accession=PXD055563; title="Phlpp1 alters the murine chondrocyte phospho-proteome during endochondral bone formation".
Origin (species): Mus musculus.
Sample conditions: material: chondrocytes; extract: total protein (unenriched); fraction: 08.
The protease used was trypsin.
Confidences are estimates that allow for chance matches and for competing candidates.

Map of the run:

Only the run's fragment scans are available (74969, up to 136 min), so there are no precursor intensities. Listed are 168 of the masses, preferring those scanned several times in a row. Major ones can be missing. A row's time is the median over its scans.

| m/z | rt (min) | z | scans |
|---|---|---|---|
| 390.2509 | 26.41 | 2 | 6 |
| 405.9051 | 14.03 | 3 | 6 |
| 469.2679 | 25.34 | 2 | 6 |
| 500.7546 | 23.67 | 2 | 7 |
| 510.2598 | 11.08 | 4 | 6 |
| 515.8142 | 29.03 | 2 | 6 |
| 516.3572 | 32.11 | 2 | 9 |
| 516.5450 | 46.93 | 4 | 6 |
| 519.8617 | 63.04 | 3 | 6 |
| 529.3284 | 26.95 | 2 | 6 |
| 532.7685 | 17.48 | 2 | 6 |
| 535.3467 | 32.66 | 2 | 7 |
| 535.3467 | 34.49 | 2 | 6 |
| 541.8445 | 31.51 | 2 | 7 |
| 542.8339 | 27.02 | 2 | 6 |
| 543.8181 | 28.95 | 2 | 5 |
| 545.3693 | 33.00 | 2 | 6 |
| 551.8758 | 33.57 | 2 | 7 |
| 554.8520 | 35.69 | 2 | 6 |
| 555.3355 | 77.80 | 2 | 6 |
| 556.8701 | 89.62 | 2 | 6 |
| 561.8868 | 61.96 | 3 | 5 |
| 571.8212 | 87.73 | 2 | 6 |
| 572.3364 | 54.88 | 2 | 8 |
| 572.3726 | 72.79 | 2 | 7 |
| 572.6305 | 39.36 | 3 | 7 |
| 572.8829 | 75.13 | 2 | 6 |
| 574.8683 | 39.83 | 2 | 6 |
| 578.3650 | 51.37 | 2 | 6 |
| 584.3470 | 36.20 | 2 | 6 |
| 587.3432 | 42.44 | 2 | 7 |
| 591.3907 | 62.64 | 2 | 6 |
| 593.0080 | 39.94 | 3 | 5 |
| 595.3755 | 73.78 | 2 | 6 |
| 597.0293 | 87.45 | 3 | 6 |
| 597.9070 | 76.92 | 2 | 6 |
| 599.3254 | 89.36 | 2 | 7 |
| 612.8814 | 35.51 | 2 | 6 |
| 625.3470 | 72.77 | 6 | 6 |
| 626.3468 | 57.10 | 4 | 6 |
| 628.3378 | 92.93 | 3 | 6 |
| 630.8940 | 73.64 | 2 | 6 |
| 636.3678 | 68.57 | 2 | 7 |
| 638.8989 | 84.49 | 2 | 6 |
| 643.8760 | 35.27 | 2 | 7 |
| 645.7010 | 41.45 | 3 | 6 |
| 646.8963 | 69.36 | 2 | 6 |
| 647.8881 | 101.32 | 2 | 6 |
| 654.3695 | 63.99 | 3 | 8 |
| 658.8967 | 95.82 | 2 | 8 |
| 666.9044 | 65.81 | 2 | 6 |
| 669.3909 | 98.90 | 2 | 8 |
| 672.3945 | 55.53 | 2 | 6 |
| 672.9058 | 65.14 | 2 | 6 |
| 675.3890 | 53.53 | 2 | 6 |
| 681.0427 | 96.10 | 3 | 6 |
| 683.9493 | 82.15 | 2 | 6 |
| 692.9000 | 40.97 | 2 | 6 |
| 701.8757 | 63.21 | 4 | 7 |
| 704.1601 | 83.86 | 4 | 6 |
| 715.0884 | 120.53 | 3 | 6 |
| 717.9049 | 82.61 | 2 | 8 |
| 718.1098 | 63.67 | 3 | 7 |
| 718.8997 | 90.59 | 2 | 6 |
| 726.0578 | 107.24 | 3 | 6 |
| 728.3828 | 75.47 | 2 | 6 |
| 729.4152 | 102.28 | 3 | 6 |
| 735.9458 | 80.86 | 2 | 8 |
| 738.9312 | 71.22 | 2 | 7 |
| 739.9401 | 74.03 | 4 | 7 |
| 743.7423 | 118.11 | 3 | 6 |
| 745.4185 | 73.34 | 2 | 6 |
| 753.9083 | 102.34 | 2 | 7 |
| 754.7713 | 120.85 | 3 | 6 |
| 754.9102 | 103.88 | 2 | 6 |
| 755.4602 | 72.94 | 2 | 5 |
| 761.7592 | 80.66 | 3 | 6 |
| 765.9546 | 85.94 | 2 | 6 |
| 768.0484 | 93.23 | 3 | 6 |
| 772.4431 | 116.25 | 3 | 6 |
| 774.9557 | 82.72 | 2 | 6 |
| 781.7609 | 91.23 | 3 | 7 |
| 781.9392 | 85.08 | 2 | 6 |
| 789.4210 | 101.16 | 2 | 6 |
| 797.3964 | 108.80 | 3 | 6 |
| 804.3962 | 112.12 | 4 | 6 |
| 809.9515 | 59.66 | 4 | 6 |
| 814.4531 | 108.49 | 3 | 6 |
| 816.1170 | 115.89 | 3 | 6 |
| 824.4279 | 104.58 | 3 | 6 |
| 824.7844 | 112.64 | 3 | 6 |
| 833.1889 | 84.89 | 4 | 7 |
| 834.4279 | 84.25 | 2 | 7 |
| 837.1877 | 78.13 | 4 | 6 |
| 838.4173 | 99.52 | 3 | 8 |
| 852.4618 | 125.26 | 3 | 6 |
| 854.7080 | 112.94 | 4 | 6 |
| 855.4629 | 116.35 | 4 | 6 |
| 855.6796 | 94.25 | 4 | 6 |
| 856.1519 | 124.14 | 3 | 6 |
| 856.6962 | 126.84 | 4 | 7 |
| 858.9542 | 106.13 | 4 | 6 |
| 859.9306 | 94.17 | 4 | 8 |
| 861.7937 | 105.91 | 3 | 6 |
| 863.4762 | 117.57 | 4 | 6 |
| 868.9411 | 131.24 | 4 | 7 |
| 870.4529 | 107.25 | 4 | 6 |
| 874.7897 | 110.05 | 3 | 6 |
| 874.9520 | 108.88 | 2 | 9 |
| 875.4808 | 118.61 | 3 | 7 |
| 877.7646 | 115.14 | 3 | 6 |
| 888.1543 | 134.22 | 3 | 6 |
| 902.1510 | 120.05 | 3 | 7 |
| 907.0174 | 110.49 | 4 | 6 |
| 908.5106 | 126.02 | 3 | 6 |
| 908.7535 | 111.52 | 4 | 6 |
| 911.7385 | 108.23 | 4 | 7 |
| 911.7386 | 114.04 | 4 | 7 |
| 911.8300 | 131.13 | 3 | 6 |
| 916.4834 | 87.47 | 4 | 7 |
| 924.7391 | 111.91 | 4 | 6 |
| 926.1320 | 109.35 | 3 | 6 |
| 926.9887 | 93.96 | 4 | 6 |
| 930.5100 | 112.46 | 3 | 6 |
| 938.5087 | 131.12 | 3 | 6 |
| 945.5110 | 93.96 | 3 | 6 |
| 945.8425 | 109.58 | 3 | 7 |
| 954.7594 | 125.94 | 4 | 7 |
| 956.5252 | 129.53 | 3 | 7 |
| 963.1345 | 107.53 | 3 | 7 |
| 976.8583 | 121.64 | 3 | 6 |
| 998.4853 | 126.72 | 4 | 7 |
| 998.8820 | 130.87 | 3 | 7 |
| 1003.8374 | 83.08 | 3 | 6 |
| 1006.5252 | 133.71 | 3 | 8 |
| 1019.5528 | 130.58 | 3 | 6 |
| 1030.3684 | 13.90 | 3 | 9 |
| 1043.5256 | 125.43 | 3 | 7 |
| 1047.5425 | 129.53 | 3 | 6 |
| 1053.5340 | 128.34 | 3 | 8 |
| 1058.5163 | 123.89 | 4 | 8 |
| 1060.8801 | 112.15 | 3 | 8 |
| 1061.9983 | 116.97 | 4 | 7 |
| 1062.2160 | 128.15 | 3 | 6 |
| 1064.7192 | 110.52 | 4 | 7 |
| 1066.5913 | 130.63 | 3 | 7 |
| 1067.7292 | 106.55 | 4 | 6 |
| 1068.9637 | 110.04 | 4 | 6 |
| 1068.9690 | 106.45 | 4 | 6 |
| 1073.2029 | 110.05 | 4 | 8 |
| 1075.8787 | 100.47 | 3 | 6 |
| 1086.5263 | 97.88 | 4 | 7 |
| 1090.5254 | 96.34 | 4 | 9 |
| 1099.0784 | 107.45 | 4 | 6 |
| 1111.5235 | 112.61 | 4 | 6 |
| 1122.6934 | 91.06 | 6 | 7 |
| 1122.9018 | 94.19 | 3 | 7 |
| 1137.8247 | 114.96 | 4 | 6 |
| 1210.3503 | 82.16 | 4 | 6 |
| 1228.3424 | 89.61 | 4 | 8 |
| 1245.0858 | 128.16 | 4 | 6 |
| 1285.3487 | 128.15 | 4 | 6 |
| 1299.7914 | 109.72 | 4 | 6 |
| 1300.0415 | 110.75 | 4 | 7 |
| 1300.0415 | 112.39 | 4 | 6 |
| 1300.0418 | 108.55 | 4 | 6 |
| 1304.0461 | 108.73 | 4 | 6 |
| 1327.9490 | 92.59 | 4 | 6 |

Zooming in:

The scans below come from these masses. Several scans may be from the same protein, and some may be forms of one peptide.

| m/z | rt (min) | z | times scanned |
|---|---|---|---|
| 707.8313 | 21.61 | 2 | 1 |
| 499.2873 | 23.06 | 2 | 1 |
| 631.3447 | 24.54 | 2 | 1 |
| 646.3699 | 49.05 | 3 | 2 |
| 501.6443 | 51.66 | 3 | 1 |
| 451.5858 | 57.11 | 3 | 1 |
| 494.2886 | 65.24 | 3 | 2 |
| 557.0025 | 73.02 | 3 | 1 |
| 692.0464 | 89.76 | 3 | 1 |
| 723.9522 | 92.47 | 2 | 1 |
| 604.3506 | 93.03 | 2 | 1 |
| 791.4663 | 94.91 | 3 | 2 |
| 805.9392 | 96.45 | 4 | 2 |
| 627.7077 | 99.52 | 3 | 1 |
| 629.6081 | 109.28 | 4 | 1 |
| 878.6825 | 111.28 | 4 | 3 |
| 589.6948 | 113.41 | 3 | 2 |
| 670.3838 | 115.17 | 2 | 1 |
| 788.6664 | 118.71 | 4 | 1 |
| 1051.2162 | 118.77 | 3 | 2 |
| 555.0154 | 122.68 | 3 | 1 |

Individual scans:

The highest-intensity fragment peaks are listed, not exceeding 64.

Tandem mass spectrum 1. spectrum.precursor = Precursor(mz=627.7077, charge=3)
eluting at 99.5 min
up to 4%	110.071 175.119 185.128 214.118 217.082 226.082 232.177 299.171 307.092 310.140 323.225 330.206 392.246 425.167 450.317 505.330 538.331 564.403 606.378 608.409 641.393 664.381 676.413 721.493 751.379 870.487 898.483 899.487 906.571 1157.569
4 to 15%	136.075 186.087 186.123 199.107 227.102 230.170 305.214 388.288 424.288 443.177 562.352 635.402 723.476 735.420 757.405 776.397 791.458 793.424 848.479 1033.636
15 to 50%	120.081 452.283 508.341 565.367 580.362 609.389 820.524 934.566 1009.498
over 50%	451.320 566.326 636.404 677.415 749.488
Rank 1: [TMTpro]-FIALANVGNPEK[TMTpro] [near certain]
Explained peaks: [(451.320, "y1"), (580.362, "y2"), (677.415, "y3"), (791.458, "y4"), (848.479, "y5"), (452.283, "b1"), (565.367, "b2"), (636.404, "b3"), (749.488, "b4"), (820.524, "b5"), (934.566, "b6"), (1033.636, "b7"), (562.352, "y2-H2O"), (330.206, "y3-H2O++"), (424.288, "a1"), (608.409, "a3"), (721.493, "a4"), (906.571, "a6"), (185.128, "int IA"), (186.087, "int AN"), (186.123, "int NV-CO"), (199.107, "int PE-CO"), (214.118, "int NV"), (227.102, "int PE"), (299.171, "int LAN"), (120.081, "imm. F"), (305.214, "tag ion")]

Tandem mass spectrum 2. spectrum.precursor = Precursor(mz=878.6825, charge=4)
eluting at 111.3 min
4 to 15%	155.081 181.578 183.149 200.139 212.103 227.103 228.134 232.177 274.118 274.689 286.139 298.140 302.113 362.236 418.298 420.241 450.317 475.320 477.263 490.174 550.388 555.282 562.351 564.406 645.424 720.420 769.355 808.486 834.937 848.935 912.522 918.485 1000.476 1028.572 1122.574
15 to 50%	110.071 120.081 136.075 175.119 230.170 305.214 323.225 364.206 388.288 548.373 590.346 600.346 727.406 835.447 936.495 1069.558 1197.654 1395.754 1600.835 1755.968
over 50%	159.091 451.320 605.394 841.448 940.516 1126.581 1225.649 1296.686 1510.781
Rank 1: [TMTpro]-DGIHNVEGVAVDWMGDNLYWTDDGPK[TMTpro] [near certain]
Explained peaks: [(451.320, "y1"), (548.373, "y2"), (274.689, "y2++"), (605.394, "y3"), (720.420, "y4"), (835.447, "y5"), (936.495, "y6"), (1122.574, "y7"), (420.241, "b1"), (477.263, "b2"), (590.346, "b3"), (727.406, "b4"), (364.206, "b4++"), (841.448, "b5"), (940.516, "b6"), (1069.558, "b7"), (1126.581, "b8"), (1225.649, "b9"), (1296.686, "b10"), (1395.754, "b11"), (1510.781, "b12"), (848.935, "b13++"), (1000.476, "b16++"), (918.485, "y6-H2O"), (555.282, "b8-NH3++"), (562.351, "a3"), (912.522, "a6"), (1197.654, "a9"), (155.081, "int GP"), (200.139, "int NL-CO"), (228.134, "int NL"), (274.118, "int DW-CO"), (286.139, "int VEG"), (302.113, "int DW"), (490.174, "int DWMG"), (110.071, "imm. H"), (136.075, "imm. Y"), (159.091, "imm. W"), (305.214, "tag ion")]

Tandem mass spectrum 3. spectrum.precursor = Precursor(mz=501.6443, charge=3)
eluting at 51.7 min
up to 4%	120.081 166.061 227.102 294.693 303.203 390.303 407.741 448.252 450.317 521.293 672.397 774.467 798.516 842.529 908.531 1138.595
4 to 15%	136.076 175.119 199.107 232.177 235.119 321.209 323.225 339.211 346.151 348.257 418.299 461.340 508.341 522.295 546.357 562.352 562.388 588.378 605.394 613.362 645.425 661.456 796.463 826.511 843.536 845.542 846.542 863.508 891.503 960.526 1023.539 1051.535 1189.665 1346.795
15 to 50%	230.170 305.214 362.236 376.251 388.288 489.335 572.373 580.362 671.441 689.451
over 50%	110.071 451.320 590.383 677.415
Rank 1: [TMTpro]-AITVHPEK[TMTpro] [near certain]
Explained peaks: [(451.320, "y1"), (580.362, "y2"), (677.415, "y3"), (339.211, "y3++"), (407.741, "y4++"), (376.251, "b1"), (489.335, "b2"), (590.383, "b3"), (689.451, "b4"), (826.511, "b5"), (562.352, "y2-H2O"), (796.463, "y4-H2O"), (572.373, "b3-H2O"), (671.441, "b4-H2O"), (348.257, "a1"), (461.340, "a2"), (562.388, "a3"), (661.456, "a4"), (798.516, "a5"), (199.107, "int PE-CO"), (227.102, "int PE"), (235.119, "int HP"), (110.071, "imm. H"), (305.214, "tag ion")]

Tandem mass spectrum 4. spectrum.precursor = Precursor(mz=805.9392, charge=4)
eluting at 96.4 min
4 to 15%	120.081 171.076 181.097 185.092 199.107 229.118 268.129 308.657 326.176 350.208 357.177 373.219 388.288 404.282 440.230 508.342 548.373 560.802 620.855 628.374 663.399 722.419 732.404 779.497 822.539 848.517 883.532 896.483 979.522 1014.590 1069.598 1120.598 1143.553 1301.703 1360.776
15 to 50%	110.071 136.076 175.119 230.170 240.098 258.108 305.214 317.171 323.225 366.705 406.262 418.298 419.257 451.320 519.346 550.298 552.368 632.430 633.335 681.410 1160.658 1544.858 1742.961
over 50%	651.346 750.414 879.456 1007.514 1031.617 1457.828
Rank 1: [TMTpro]-NMTVEQLLTGSPTSPTVEPEK[TMTpro]PTR [near certain]
Explained peaks: [(175.119, "y1"), (373.219, "y3"), (1031.617, "y6"), (1160.658, "y7"), (1360.776, "y9"), (1457.828, "y10"), (1544.858, "y11"), (1742.961, "y13"), (419.257, "b1"), (550.298, "b2"), (651.346, "b3"), (750.414, "b4"), (879.456, "b5"), (1007.514, "b6"), (1120.598, "b7"), (1014.590, "y6-NH3"), (633.335, "b3-H2O"), (732.404, "b4-H2O"), (722.419, "a4"), (979.522, "a6"), (181.097, "int PT-H2O"), (185.092, "int SP"), (199.107, "int PT"), (229.118, "int VE"), (240.098, "int EQ-H2O"), (258.108, "int EQ"), (357.177, "int VEQ"), (305.214, "tag ion")]

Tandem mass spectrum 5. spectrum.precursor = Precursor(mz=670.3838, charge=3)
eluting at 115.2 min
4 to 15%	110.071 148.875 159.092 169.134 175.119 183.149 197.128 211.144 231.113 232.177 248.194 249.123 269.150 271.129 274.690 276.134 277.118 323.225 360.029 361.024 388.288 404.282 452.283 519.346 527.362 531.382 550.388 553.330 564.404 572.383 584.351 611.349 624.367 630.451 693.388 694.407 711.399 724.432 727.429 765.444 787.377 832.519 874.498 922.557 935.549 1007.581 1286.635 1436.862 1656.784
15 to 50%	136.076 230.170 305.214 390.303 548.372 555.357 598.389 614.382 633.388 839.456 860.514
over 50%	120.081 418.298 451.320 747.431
Rank 1: [TMTpro]-ITNNLFQFEFK[TMTpro] [near certain]
Explained peaks: [(451.320, "y1"), (598.389, "y2"), (727.429, "y3"), (874.498, "y4"), (418.298, "b1"), (519.346, "b2"), (633.388, "b3"), (747.431, "b4"), (860.514, "b5"), (1007.581, "b6"), (390.303, "a1"), (832.519, "a5"), (249.123, "int FE-CO"), (276.134, "int FQ"), (277.118, "int FE"), (120.081, "imm. F"), (305.214, "tag ion")]

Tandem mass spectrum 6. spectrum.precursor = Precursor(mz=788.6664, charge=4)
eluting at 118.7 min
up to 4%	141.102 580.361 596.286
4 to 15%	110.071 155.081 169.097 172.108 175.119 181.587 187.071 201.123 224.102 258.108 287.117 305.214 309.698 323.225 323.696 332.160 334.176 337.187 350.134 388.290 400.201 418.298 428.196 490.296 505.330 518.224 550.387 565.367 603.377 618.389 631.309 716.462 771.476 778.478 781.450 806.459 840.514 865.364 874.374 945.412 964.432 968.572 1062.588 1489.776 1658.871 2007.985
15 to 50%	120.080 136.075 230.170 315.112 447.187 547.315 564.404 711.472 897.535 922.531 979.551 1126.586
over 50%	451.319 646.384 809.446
Rank 1: [TMTpro]-GQGVYLGM[Oxidation]PGC[Carbamidomethyl]LPAYDALAGEFIK[TMTpro] [near certain]
Explained peaks: [(451.319, "y1"), (564.404, "y2"), (711.472, "y3"), (840.514, "y4"), (897.535, "y5"), (968.572, "y6"), (490.296, "b2"), (547.315, "b3"), (646.384, "b4"), (809.446, "b5"), (922.531, "b6"), (979.551, "b7"), (1126.586, "b8"), (1062.588, "b8-CH4SO"), (1489.776, "b12-CH4SO"), (618.389, "a4"), (781.450, "a5"), (141.102, "int PA-CO"), (155.081, "int PG"), (169.097, "int PA"), (187.071, "int DA"), (258.108, "int AGE"), (315.112, "int PGC[Carbamidomethyl]"), (332.160, "int PAY"), (334.176, "int YLG"), (350.134, "int AYD"), (428.196, "int PGC[Carbamidomethyl]L"), (447.187, "int PAYD"), (518.224, "int PAYDA"), (596.286, "int PGC[Carbamidomethyl]LPA"), (631.309, "int PAYDAL"), (120.080, "imm. F"), (136.075, "imm. Y"), (305.214, "tag ion")]

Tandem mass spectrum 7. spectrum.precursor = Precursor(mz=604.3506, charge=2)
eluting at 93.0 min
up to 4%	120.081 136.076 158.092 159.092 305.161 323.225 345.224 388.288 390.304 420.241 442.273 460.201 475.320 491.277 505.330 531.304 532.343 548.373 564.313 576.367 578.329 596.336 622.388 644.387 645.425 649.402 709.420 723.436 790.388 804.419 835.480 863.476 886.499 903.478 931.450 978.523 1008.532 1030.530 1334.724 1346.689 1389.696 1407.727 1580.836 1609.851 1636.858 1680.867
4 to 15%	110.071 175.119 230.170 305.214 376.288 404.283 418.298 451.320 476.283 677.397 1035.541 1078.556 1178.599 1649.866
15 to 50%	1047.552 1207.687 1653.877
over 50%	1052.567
Rank 1: [TMTpro]-VC[Carbamidomethyl]LWIGR [very likely]
Explained peaks: [(175.119, "y1"), (345.224, "y3"), (531.304, "y4"), (644.387, "y5"), (804.419, "y6"), (404.283, "b1"), (564.313, "b2"), (677.397, "b3"), (863.476, "b4"), (158.092, "y1-NH3"), (376.288, "a1"), (649.402, "a3"), (835.480, "a4"), (1207.687, "precursor"), (159.092, "imm. W"), (305.214, "tag ion")]

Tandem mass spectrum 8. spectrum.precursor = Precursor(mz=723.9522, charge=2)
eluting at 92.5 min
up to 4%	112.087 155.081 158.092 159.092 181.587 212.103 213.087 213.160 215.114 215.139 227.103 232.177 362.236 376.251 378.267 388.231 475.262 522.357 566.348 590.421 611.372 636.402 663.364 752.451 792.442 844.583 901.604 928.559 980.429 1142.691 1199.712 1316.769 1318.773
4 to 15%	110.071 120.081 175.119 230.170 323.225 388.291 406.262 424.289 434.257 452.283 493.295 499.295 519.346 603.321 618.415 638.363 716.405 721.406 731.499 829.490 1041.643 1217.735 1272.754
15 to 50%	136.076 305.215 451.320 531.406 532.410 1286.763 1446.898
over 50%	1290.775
Rank 1: [TMTpro]-TLVLIGASGVGR [near certain]
Explained peaks: [(175.119, "y1"), (388.231, "y4"), (475.262, "y5"), (603.321, "y7"), (716.405, "y8"), (829.490, "y9"), (928.559, "y10"), (1041.643, "y11"), (406.262, "b1"), (519.346, "b2"), (618.415, "b3"), (731.499, "b4"), (844.583, "b5"), (901.604, "b6"), (158.092, "y1-NH3"), (215.114, "y2-NH3"), (378.267, "a1"), (590.421, "a3"), (1446.898, "precursor"), (112.087, "imm. R-NH3"), (305.215, "tag ion")]

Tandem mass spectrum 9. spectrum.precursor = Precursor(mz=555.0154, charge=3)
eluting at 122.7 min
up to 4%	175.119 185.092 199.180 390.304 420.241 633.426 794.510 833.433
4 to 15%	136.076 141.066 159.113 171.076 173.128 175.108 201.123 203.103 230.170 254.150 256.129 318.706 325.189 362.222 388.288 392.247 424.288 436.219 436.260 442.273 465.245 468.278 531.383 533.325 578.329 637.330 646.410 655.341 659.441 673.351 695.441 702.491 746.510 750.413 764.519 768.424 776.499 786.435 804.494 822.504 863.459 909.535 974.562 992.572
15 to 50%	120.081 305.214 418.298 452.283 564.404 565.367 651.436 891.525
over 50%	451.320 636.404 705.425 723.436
Rank 1: TTQGLTALLLSLK[TMTpro] [near certain]
Explained peaks: [(451.320, "y1"), (564.404, "y2"), (651.436, "y3"), (764.519, "y4"), (203.103, "b2"), (673.351, "b7"), (786.435, "b8"), (633.426, "y3-H2O"), (746.510, "y4-H2O"), (185.092, "b2-H2O"), (655.341, "b7-H2O"), (768.424, "b8-H2O"), (175.108, "a2"), (305.214, "tag ion")]

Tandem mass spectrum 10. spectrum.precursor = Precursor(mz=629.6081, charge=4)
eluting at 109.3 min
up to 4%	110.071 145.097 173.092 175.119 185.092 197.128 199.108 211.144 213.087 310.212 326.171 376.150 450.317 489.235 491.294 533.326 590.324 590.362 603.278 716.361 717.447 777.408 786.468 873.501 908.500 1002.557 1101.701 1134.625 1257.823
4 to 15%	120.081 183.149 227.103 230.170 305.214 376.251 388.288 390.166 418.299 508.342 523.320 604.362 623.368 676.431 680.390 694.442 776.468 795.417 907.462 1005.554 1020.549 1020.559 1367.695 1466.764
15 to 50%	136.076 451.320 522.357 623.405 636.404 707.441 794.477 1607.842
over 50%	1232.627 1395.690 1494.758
Rank 1: [TMTpro]-RDAMELPDYVLLTATAK[TMTpro] [near certain]
Explained peaks: [(451.320, "y1"), (522.357, "y2"), (623.405, "y3"), (694.442, "y4"), (907.462, "b5"), (1020.549, "b6"), (1232.627, "b8"), (1395.690, "b9"), (1494.758, "b10"), (1607.842, "b11"), (676.431, "y4-H2O"), (795.417, "b11-H2O++"), (1367.695, "a9"), (1466.764, "a10"), (145.097, "int TA-CO"), (173.092, "int TA"), (183.149, "int LP-CO"), (185.092, "int PD-CO"), (211.144, "int LP"), (213.087, "int PD"), (326.171, "int LPD"), (376.150, "int PDY"), (489.235, "int LPDY"), (136.076, "imm. Y"), (305.214, "tag ion")]

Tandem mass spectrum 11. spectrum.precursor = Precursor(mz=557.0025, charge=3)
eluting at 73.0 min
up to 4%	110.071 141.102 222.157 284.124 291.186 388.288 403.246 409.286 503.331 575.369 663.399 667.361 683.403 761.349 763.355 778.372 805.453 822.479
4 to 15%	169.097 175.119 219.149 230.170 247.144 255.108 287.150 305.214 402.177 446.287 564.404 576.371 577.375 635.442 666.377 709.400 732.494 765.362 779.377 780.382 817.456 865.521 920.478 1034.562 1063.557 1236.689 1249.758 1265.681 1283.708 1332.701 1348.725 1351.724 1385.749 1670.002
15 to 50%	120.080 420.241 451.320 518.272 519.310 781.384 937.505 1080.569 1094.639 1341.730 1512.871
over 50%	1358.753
Rank 1: [TMTpro]-DVFRDPALK[TMTpro] [near certain]
Explained peaks: [(451.320, "y1"), (564.404, "y2"), (635.442, "y3"), (732.494, "y4"), (1249.758, "y8"), (420.241, "b1"), (519.310, "b2"), (666.377, "b3"), (822.479, "b4"), (937.505, "b5"), (1034.562, "b6"), (805.453, "b4-NH3"), (920.478, "b5-NH3"), (284.124, "int DPA"), (403.246, "int VFR"), (518.272, "int VFRD"), (120.080, "imm. F"), (305.214, "tag ion")]

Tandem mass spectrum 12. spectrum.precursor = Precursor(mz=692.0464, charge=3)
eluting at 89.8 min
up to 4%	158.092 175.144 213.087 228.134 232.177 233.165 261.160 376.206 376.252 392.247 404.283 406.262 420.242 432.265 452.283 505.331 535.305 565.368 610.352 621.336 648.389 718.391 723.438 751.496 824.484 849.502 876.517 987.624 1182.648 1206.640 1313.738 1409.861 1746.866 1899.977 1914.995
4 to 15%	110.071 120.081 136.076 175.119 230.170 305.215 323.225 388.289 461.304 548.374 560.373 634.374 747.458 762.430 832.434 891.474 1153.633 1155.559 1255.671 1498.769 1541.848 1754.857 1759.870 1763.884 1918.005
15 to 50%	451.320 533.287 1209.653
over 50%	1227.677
Rank 1: [TMTpro]-DK[TMTpro]FNEALDIMNR [very likely]
Explained peaks: [(175.119, "y1"), (533.287, "y4"), (832.434, "y7"), (420.242, "b1"), (1313.738, "b6"), (1541.848, "b8"), (158.092, "y1-NH3"), (392.247, "a1"), (120.081, "imm. F"), (305.215, "tag ion")]

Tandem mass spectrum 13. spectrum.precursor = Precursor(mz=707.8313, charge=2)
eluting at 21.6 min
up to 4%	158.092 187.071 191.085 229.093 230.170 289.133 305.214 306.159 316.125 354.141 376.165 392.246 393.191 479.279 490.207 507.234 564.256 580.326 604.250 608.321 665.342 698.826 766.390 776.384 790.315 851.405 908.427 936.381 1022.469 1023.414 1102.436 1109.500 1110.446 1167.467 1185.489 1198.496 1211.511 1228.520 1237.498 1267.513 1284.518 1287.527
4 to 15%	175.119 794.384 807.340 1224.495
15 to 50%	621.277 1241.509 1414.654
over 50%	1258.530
Rank 1: [TMTpro]-SSEGEGGNSMR [near certain]
Explained peaks: [(175.119, "y1"), (306.159, "y2"), (393.191, "y3"), (507.234, "y4"), (564.256, "y5"), (621.277, "y6"), (807.340, "y8"), (936.381, "y9"), (1023.414, "y10"), (392.246, "b1"), (479.279, "b2"), (608.321, "b3"), (665.342, "b4"), (794.384, "b5"), (851.405, "b6"), (908.427, "b7"), (1022.469, "b8"), (1109.500, "b9"), (158.092, "y1-NH3"), (289.133, "y2-NH3"), (376.165, "y3-NH3"), (490.207, "y4-NH3"), (604.250, "y6-NH3"), (790.315, "y8-NH3"), (580.326, "a3"), (766.390, "a5"), (698.826, "precursor-H2O++"), (1414.654, "precursor"), (229.093, "int GGN"), (316.125, "int GGNS"), (305.214, "tag ion")]

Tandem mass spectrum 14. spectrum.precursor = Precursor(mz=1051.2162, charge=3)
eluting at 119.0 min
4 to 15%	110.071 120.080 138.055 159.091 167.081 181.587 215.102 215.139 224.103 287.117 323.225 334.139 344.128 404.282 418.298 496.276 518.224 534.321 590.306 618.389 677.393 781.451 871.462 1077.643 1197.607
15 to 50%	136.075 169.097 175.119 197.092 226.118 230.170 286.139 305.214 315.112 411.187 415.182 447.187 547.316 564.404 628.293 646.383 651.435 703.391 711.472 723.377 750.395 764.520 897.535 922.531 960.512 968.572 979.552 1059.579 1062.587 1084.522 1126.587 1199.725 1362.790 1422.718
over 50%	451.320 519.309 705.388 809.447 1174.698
Same neutral mass as scan 6, in a different charge state and at about the same time. The peaks in common include that scan's b6, b7, b8, y1, y2, y3, y5 and y6.
Rank 1: [TMTpro]-GQGVYLGM[Oxidation]PGC[Carbamidomethyl]LPAYDALAGEFIK[TMTpro] [very likely]
Explained peaks: [(451.320, "y1"), (564.404, "y2"), (711.472, "y3"), (897.535, "y5"), (968.572, "y6"), (547.316, "b3"), (646.383, "b4"), (809.447, "b5"), (922.531, "b6"), (979.552, "b7"), (1126.587, "b8"), (1062.587, "b8-CH4SO"), (618.389, "a4"), (781.451, "a5"), (315.112, "int PGC[Carbamidomethyl]"), (334.139, "int GEF"), (447.187, "int PAYD"), (518.224, "int PAYDA"), (120.080, "imm. F"), (136.075, "imm. Y"), (305.214, "tag ion")]

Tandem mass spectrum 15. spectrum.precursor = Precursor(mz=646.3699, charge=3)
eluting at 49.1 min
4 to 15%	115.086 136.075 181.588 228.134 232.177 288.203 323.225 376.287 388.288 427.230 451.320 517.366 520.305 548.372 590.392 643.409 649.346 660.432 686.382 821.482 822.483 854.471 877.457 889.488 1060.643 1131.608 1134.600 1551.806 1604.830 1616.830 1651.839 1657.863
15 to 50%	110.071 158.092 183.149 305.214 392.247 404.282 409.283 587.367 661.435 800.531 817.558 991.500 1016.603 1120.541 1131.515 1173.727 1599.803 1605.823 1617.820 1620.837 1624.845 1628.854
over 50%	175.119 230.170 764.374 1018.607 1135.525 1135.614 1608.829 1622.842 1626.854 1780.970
Rank 1: [TMTpro]-SQEDLNEPIK[TMTpro]R [near certain]
Explained peaks: [(175.119, "y1"), (817.558, "y4"), (409.283, "y4++"), (1060.643, "y6"), (1173.727, "y7"), (587.367, "y7++"), (392.247, "b1"), (520.305, "b2"), (649.346, "b3"), (764.374, "b4"), (877.457, "b5"), (991.500, "b6"), (1120.541, "b7"), (158.092, "y1-NH3"), (590.392, "y2-NH3"), (800.531, "y4-NH3"), (305.214, "tag ion")]

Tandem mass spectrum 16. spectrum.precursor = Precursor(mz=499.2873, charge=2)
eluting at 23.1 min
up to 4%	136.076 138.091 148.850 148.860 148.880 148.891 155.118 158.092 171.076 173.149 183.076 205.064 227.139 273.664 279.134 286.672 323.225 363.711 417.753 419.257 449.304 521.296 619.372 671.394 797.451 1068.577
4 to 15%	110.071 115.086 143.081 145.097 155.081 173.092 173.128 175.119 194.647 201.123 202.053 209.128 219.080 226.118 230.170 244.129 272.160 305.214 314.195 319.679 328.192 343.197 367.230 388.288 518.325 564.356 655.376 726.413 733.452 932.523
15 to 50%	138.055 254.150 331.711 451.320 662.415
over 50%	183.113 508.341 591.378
Rank 1: VTAAM[Oxidation]GK[TMTpro] [near certain]
Explained peaks: [(451.320, "y1"), (508.341, "y2"), (655.376, "y3"), (726.413, "y4"), (363.711, "y4++"), (797.451, "y5"), (201.123, "b2"), (272.160, "b3"), (343.197, "b4"), (591.378, "y3-CH4SO"), (662.415, "y4-CH4SO"), (331.711, "y4-CH4SO++"), (733.452, "y5-CH4SO"), (183.113, "b2-H2O"), (254.150, "b3-H2O"), (173.128, "a2"), (115.086, "int AA-CO"), (143.081, "int AA"), (145.097, "int TA-CO"), (155.081, "int TA-H2O"), (173.092, "int TA"), (205.064, "int M[Oxidation]G"), (219.080, "int AM[Oxidation]"), (226.118, "int TAA-H2O"), (244.129, "int TAA"), (305.214, "tag ion")]

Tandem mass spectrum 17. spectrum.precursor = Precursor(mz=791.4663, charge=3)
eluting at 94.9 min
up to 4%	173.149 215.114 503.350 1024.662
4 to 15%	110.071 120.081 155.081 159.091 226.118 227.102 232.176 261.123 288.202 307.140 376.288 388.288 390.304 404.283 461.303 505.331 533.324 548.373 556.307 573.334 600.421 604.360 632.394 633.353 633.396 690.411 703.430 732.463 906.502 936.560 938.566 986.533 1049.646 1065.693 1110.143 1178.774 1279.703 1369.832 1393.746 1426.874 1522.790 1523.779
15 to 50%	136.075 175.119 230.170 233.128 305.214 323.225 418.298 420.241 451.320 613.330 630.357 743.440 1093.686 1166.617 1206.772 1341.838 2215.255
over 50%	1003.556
Rank 1: [TMTpro]-LK[TMTpro]ENLYPYLGPSTLR [near certain]
Explained peaks: [(175.119, "y1"), (288.202, "y2"), (573.334, "y5"), (630.357, "y6"), (743.440, "y7"), (906.502, "y8"), (1003.556, "y9"), (1166.617, "y10"), (1279.703, "y11"), (1393.746, "y12"), (1522.790, "y13"), (418.298, "b1"), (1093.686, "b4"), (1206.772, "b5"), (1369.832, "b6"), (556.307, "y5-NH3"), (613.330, "y6-NH3"), (986.533, "y9-NH3"), (390.304, "a1"), (1065.693, "a4"), (1178.774, "a5"), (1341.838, "a6"), (155.081, "int GP"), (233.128, "int YP-CO"), (261.123, "int YP"), (136.075, "imm. Y"), (305.214, "tag ion")]

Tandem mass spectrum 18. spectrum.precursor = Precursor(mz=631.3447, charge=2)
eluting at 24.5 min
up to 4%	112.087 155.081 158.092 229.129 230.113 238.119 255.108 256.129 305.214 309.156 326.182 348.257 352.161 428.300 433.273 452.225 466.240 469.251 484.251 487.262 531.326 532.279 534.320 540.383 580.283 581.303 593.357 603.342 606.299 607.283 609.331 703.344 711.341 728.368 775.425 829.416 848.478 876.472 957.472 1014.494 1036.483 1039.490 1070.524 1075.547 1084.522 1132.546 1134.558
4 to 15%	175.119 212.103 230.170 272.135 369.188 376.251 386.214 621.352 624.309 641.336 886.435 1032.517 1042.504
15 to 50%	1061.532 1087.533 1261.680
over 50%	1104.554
Rank 1: [TMTpro]-AGTSPGTPNR [near certain]
Explained peaks: [(175.119, "y1"), (386.214, "y3"), (487.262, "y4"), (641.336, "y6"), (728.368, "y7"), (829.416, "y8"), (886.435, "y9"), (376.251, "b1"), (433.273, "b2"), (534.320, "b3"), (621.352, "b4"), (775.425, "b6"), (876.472, "b7"), (158.092, "y1-NH3"), (272.135, "y2-NH3"), (369.188, "y3-NH3"), (469.251, "y4-H2O"), (624.309, "y6-NH3"), (711.341, "y7-NH3"), (603.342, "b4-H2O"), (348.257, "a1"), (593.357, "a4"), (848.478, "a7"), (1261.680, "precursor"), (238.119, "int PGT-H2O"), (256.129, "int PGT"), (112.087, "imm. R-NH3"), (305.214, "tag ion")]

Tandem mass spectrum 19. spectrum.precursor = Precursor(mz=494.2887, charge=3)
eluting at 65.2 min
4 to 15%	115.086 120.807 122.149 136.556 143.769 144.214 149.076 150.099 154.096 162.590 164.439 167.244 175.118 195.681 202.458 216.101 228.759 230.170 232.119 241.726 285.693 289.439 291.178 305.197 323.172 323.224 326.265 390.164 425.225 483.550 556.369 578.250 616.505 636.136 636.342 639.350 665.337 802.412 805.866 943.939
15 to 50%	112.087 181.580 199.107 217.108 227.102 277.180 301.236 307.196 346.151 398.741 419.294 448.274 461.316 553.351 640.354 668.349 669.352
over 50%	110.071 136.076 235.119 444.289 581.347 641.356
Rank 1: no confident match

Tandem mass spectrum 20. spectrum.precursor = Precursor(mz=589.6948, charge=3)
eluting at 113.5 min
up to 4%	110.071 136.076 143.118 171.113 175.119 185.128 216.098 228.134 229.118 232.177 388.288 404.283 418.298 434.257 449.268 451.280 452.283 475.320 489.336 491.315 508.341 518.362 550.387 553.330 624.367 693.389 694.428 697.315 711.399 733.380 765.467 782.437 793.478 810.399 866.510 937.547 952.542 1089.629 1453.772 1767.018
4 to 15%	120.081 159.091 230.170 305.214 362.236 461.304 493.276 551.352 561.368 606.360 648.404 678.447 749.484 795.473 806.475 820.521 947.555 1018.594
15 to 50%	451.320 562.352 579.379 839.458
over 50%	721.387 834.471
Rank 1: [TMTpro]-GMIDLIAAVQK[TMTpro] [near certain]
Explained peaks: [(451.320, "y1"), (579.379, "y2"), (678.447, "y3"), (749.484, "y4"), (820.521, "y5"), (362.236, "b1"), (493.276, "b2"), (606.360, "b3"), (721.387, "b4"), (834.471, "b5"), (947.555, "b6"), (1018.594, "b7"), (1089.629, "b8"), (561.368, "y2-H2O"), (562.352, "y2-NH3"), (693.389, "a4"), (806.475, "a5"), (143.118, "int AV-CO"), (171.113, "int AV"), (185.128, "int IA"), (228.134, "int VQ"), (229.118, "int ID"), (305.214, "tag ion")]

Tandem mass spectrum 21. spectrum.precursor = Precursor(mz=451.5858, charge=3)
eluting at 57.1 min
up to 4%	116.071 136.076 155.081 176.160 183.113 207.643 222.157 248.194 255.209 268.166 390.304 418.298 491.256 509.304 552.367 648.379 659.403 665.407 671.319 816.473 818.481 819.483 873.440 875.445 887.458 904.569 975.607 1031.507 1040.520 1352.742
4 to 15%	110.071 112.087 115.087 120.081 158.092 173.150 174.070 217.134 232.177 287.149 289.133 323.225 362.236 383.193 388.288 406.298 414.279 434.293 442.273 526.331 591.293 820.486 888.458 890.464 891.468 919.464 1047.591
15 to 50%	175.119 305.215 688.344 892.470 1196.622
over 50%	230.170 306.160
Rank 1: [TMTpro]-GFRPGLDMR [near certain]
Explained peaks: [(175.119, "y1"), (306.160, "y2"), (591.293, "y5"), (688.344, "y6"), (362.236, "b1"), (509.304, "b2"), (665.407, "b3"), (819.483, "b5"), (1047.591, "b7"), (158.092, "y1-NH3"), (289.133, "y2-NH3"), (671.319, "y6-NH3"), (648.379, "b3-NH3"), (1352.742, "precursor"), (268.166, "int PGL"), (383.193, "int PGLD"), (112.087, "imm. R-NH3"), (120.081, "imm. F"), (305.215, "tag ion")]

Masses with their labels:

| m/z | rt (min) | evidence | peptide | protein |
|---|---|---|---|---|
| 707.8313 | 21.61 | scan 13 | [TMTpro]-SSEGEGGNSMR | Mpp1 |
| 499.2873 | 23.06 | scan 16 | VTAAM[Oxidation]GK[TMTpro] | Rpl27 |
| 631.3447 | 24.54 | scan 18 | [TMTpro]-AGTSPGTPNR | Lrp1 |
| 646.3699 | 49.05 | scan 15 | [TMTpro]-SQEDLNEPIK[TMTpro]R | Clasp1 |
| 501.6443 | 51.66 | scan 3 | [TMTpro]-AITVHPEK[TMTpro] | Lrp1 |
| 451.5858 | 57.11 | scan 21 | [TMTpro]-GFRPGLDMR | Ppfibp1 |
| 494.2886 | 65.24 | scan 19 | unknown | - |
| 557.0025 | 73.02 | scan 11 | [TMTpro]-DVFRDPALK[TMTpro] | Rpl27 |
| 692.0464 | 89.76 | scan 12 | [TMTpro]-DK[TMTpro]FNEALDIMNR | Tfip11 |
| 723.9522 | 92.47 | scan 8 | [TMTpro]-TLVLIGASGVGR | Mpp1 |
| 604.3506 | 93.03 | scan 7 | [TMTpro]-VC[Carbamidomethyl]LWIGR | Lrp1 |
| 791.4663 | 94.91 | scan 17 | [TMTpro]-LK[TMTpro]ENLYPYLGPSTLR | Vps45 |
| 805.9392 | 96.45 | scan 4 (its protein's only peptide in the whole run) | [TMTpro]-NMTVEQLLTGSPTSPTVEPEK[TMTpro]PTR | Ube2o (rests on one peptide) |
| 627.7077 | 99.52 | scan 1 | [TMTpro]-FIALANVGNPEK[TMTpro] | Cwf19l1 |
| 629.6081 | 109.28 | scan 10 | [TMTpro]-RDAMELPDYVLLTATAK[TMTpro] | Ppfibp1 |
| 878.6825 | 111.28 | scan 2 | [TMTpro]-DGIHNVEGVAVDWMGDNLYWTDDGPK[TMTpro] | Lrp1 |
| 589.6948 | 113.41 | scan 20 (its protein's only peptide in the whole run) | [TMTpro]-GMIDLIAAVQK[TMTpro] | Ptpre (rests on one peptide) |
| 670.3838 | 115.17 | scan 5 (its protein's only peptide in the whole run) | [TMTpro]-ITNNLFQFEFK[TMTpro] | Lztr1 (rests on one peptide) |
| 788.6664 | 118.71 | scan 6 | [TMTpro]-GQGVYLGM[Oxidation]PGC[Carbamidomethyl]LPAYDALAGEFIK[TMTpro] | Erp29 |
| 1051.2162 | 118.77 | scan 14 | [TMTpro]-GQGVYLGM[Oxidation]PGC[Carbamidomethyl]LPAYDALAGEFIK[TMTpro] | Erp29 |
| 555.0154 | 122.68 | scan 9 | TTQGLTALLLSLK[TMTpro] | Vps45 |

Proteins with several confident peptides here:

- Scans 2, 3, 7 and 18: 4 peptides of Prolow-density lipoprotein receptor-related protein 1 (Lrp1, Q91ZX7). These scans cover residues 600-625, 2013-2020, 2246-2255 and 3709-3715 of its 4545 residues.
- Scans 8 and 13: 2 peptides of 55 kDa erythrocyte membrane protein (Mpp1, P70290). These scans cover residues 5-15 and 284-295 of its 466 residues.
- Scans 9 and 17: 2 peptides of Vacuolar protein sorting-associated protein 45 (Vps45, P97390). These scans cover residues 158-170 and 482-496 of its 570 residues.
- Scans 10 and 21: 2 peptides of Liprin-beta-1 (Ppfibp1, Q8C8U0). These scans cover residues 842-858 and 899-907 of its 969 residues.
- Scans 11 and 16: 2 peptides of Large ribosomal subunit protein eL27 (Rpl27, P61358). These scans cover residues 53-59 and 99-107 of its 136 residues.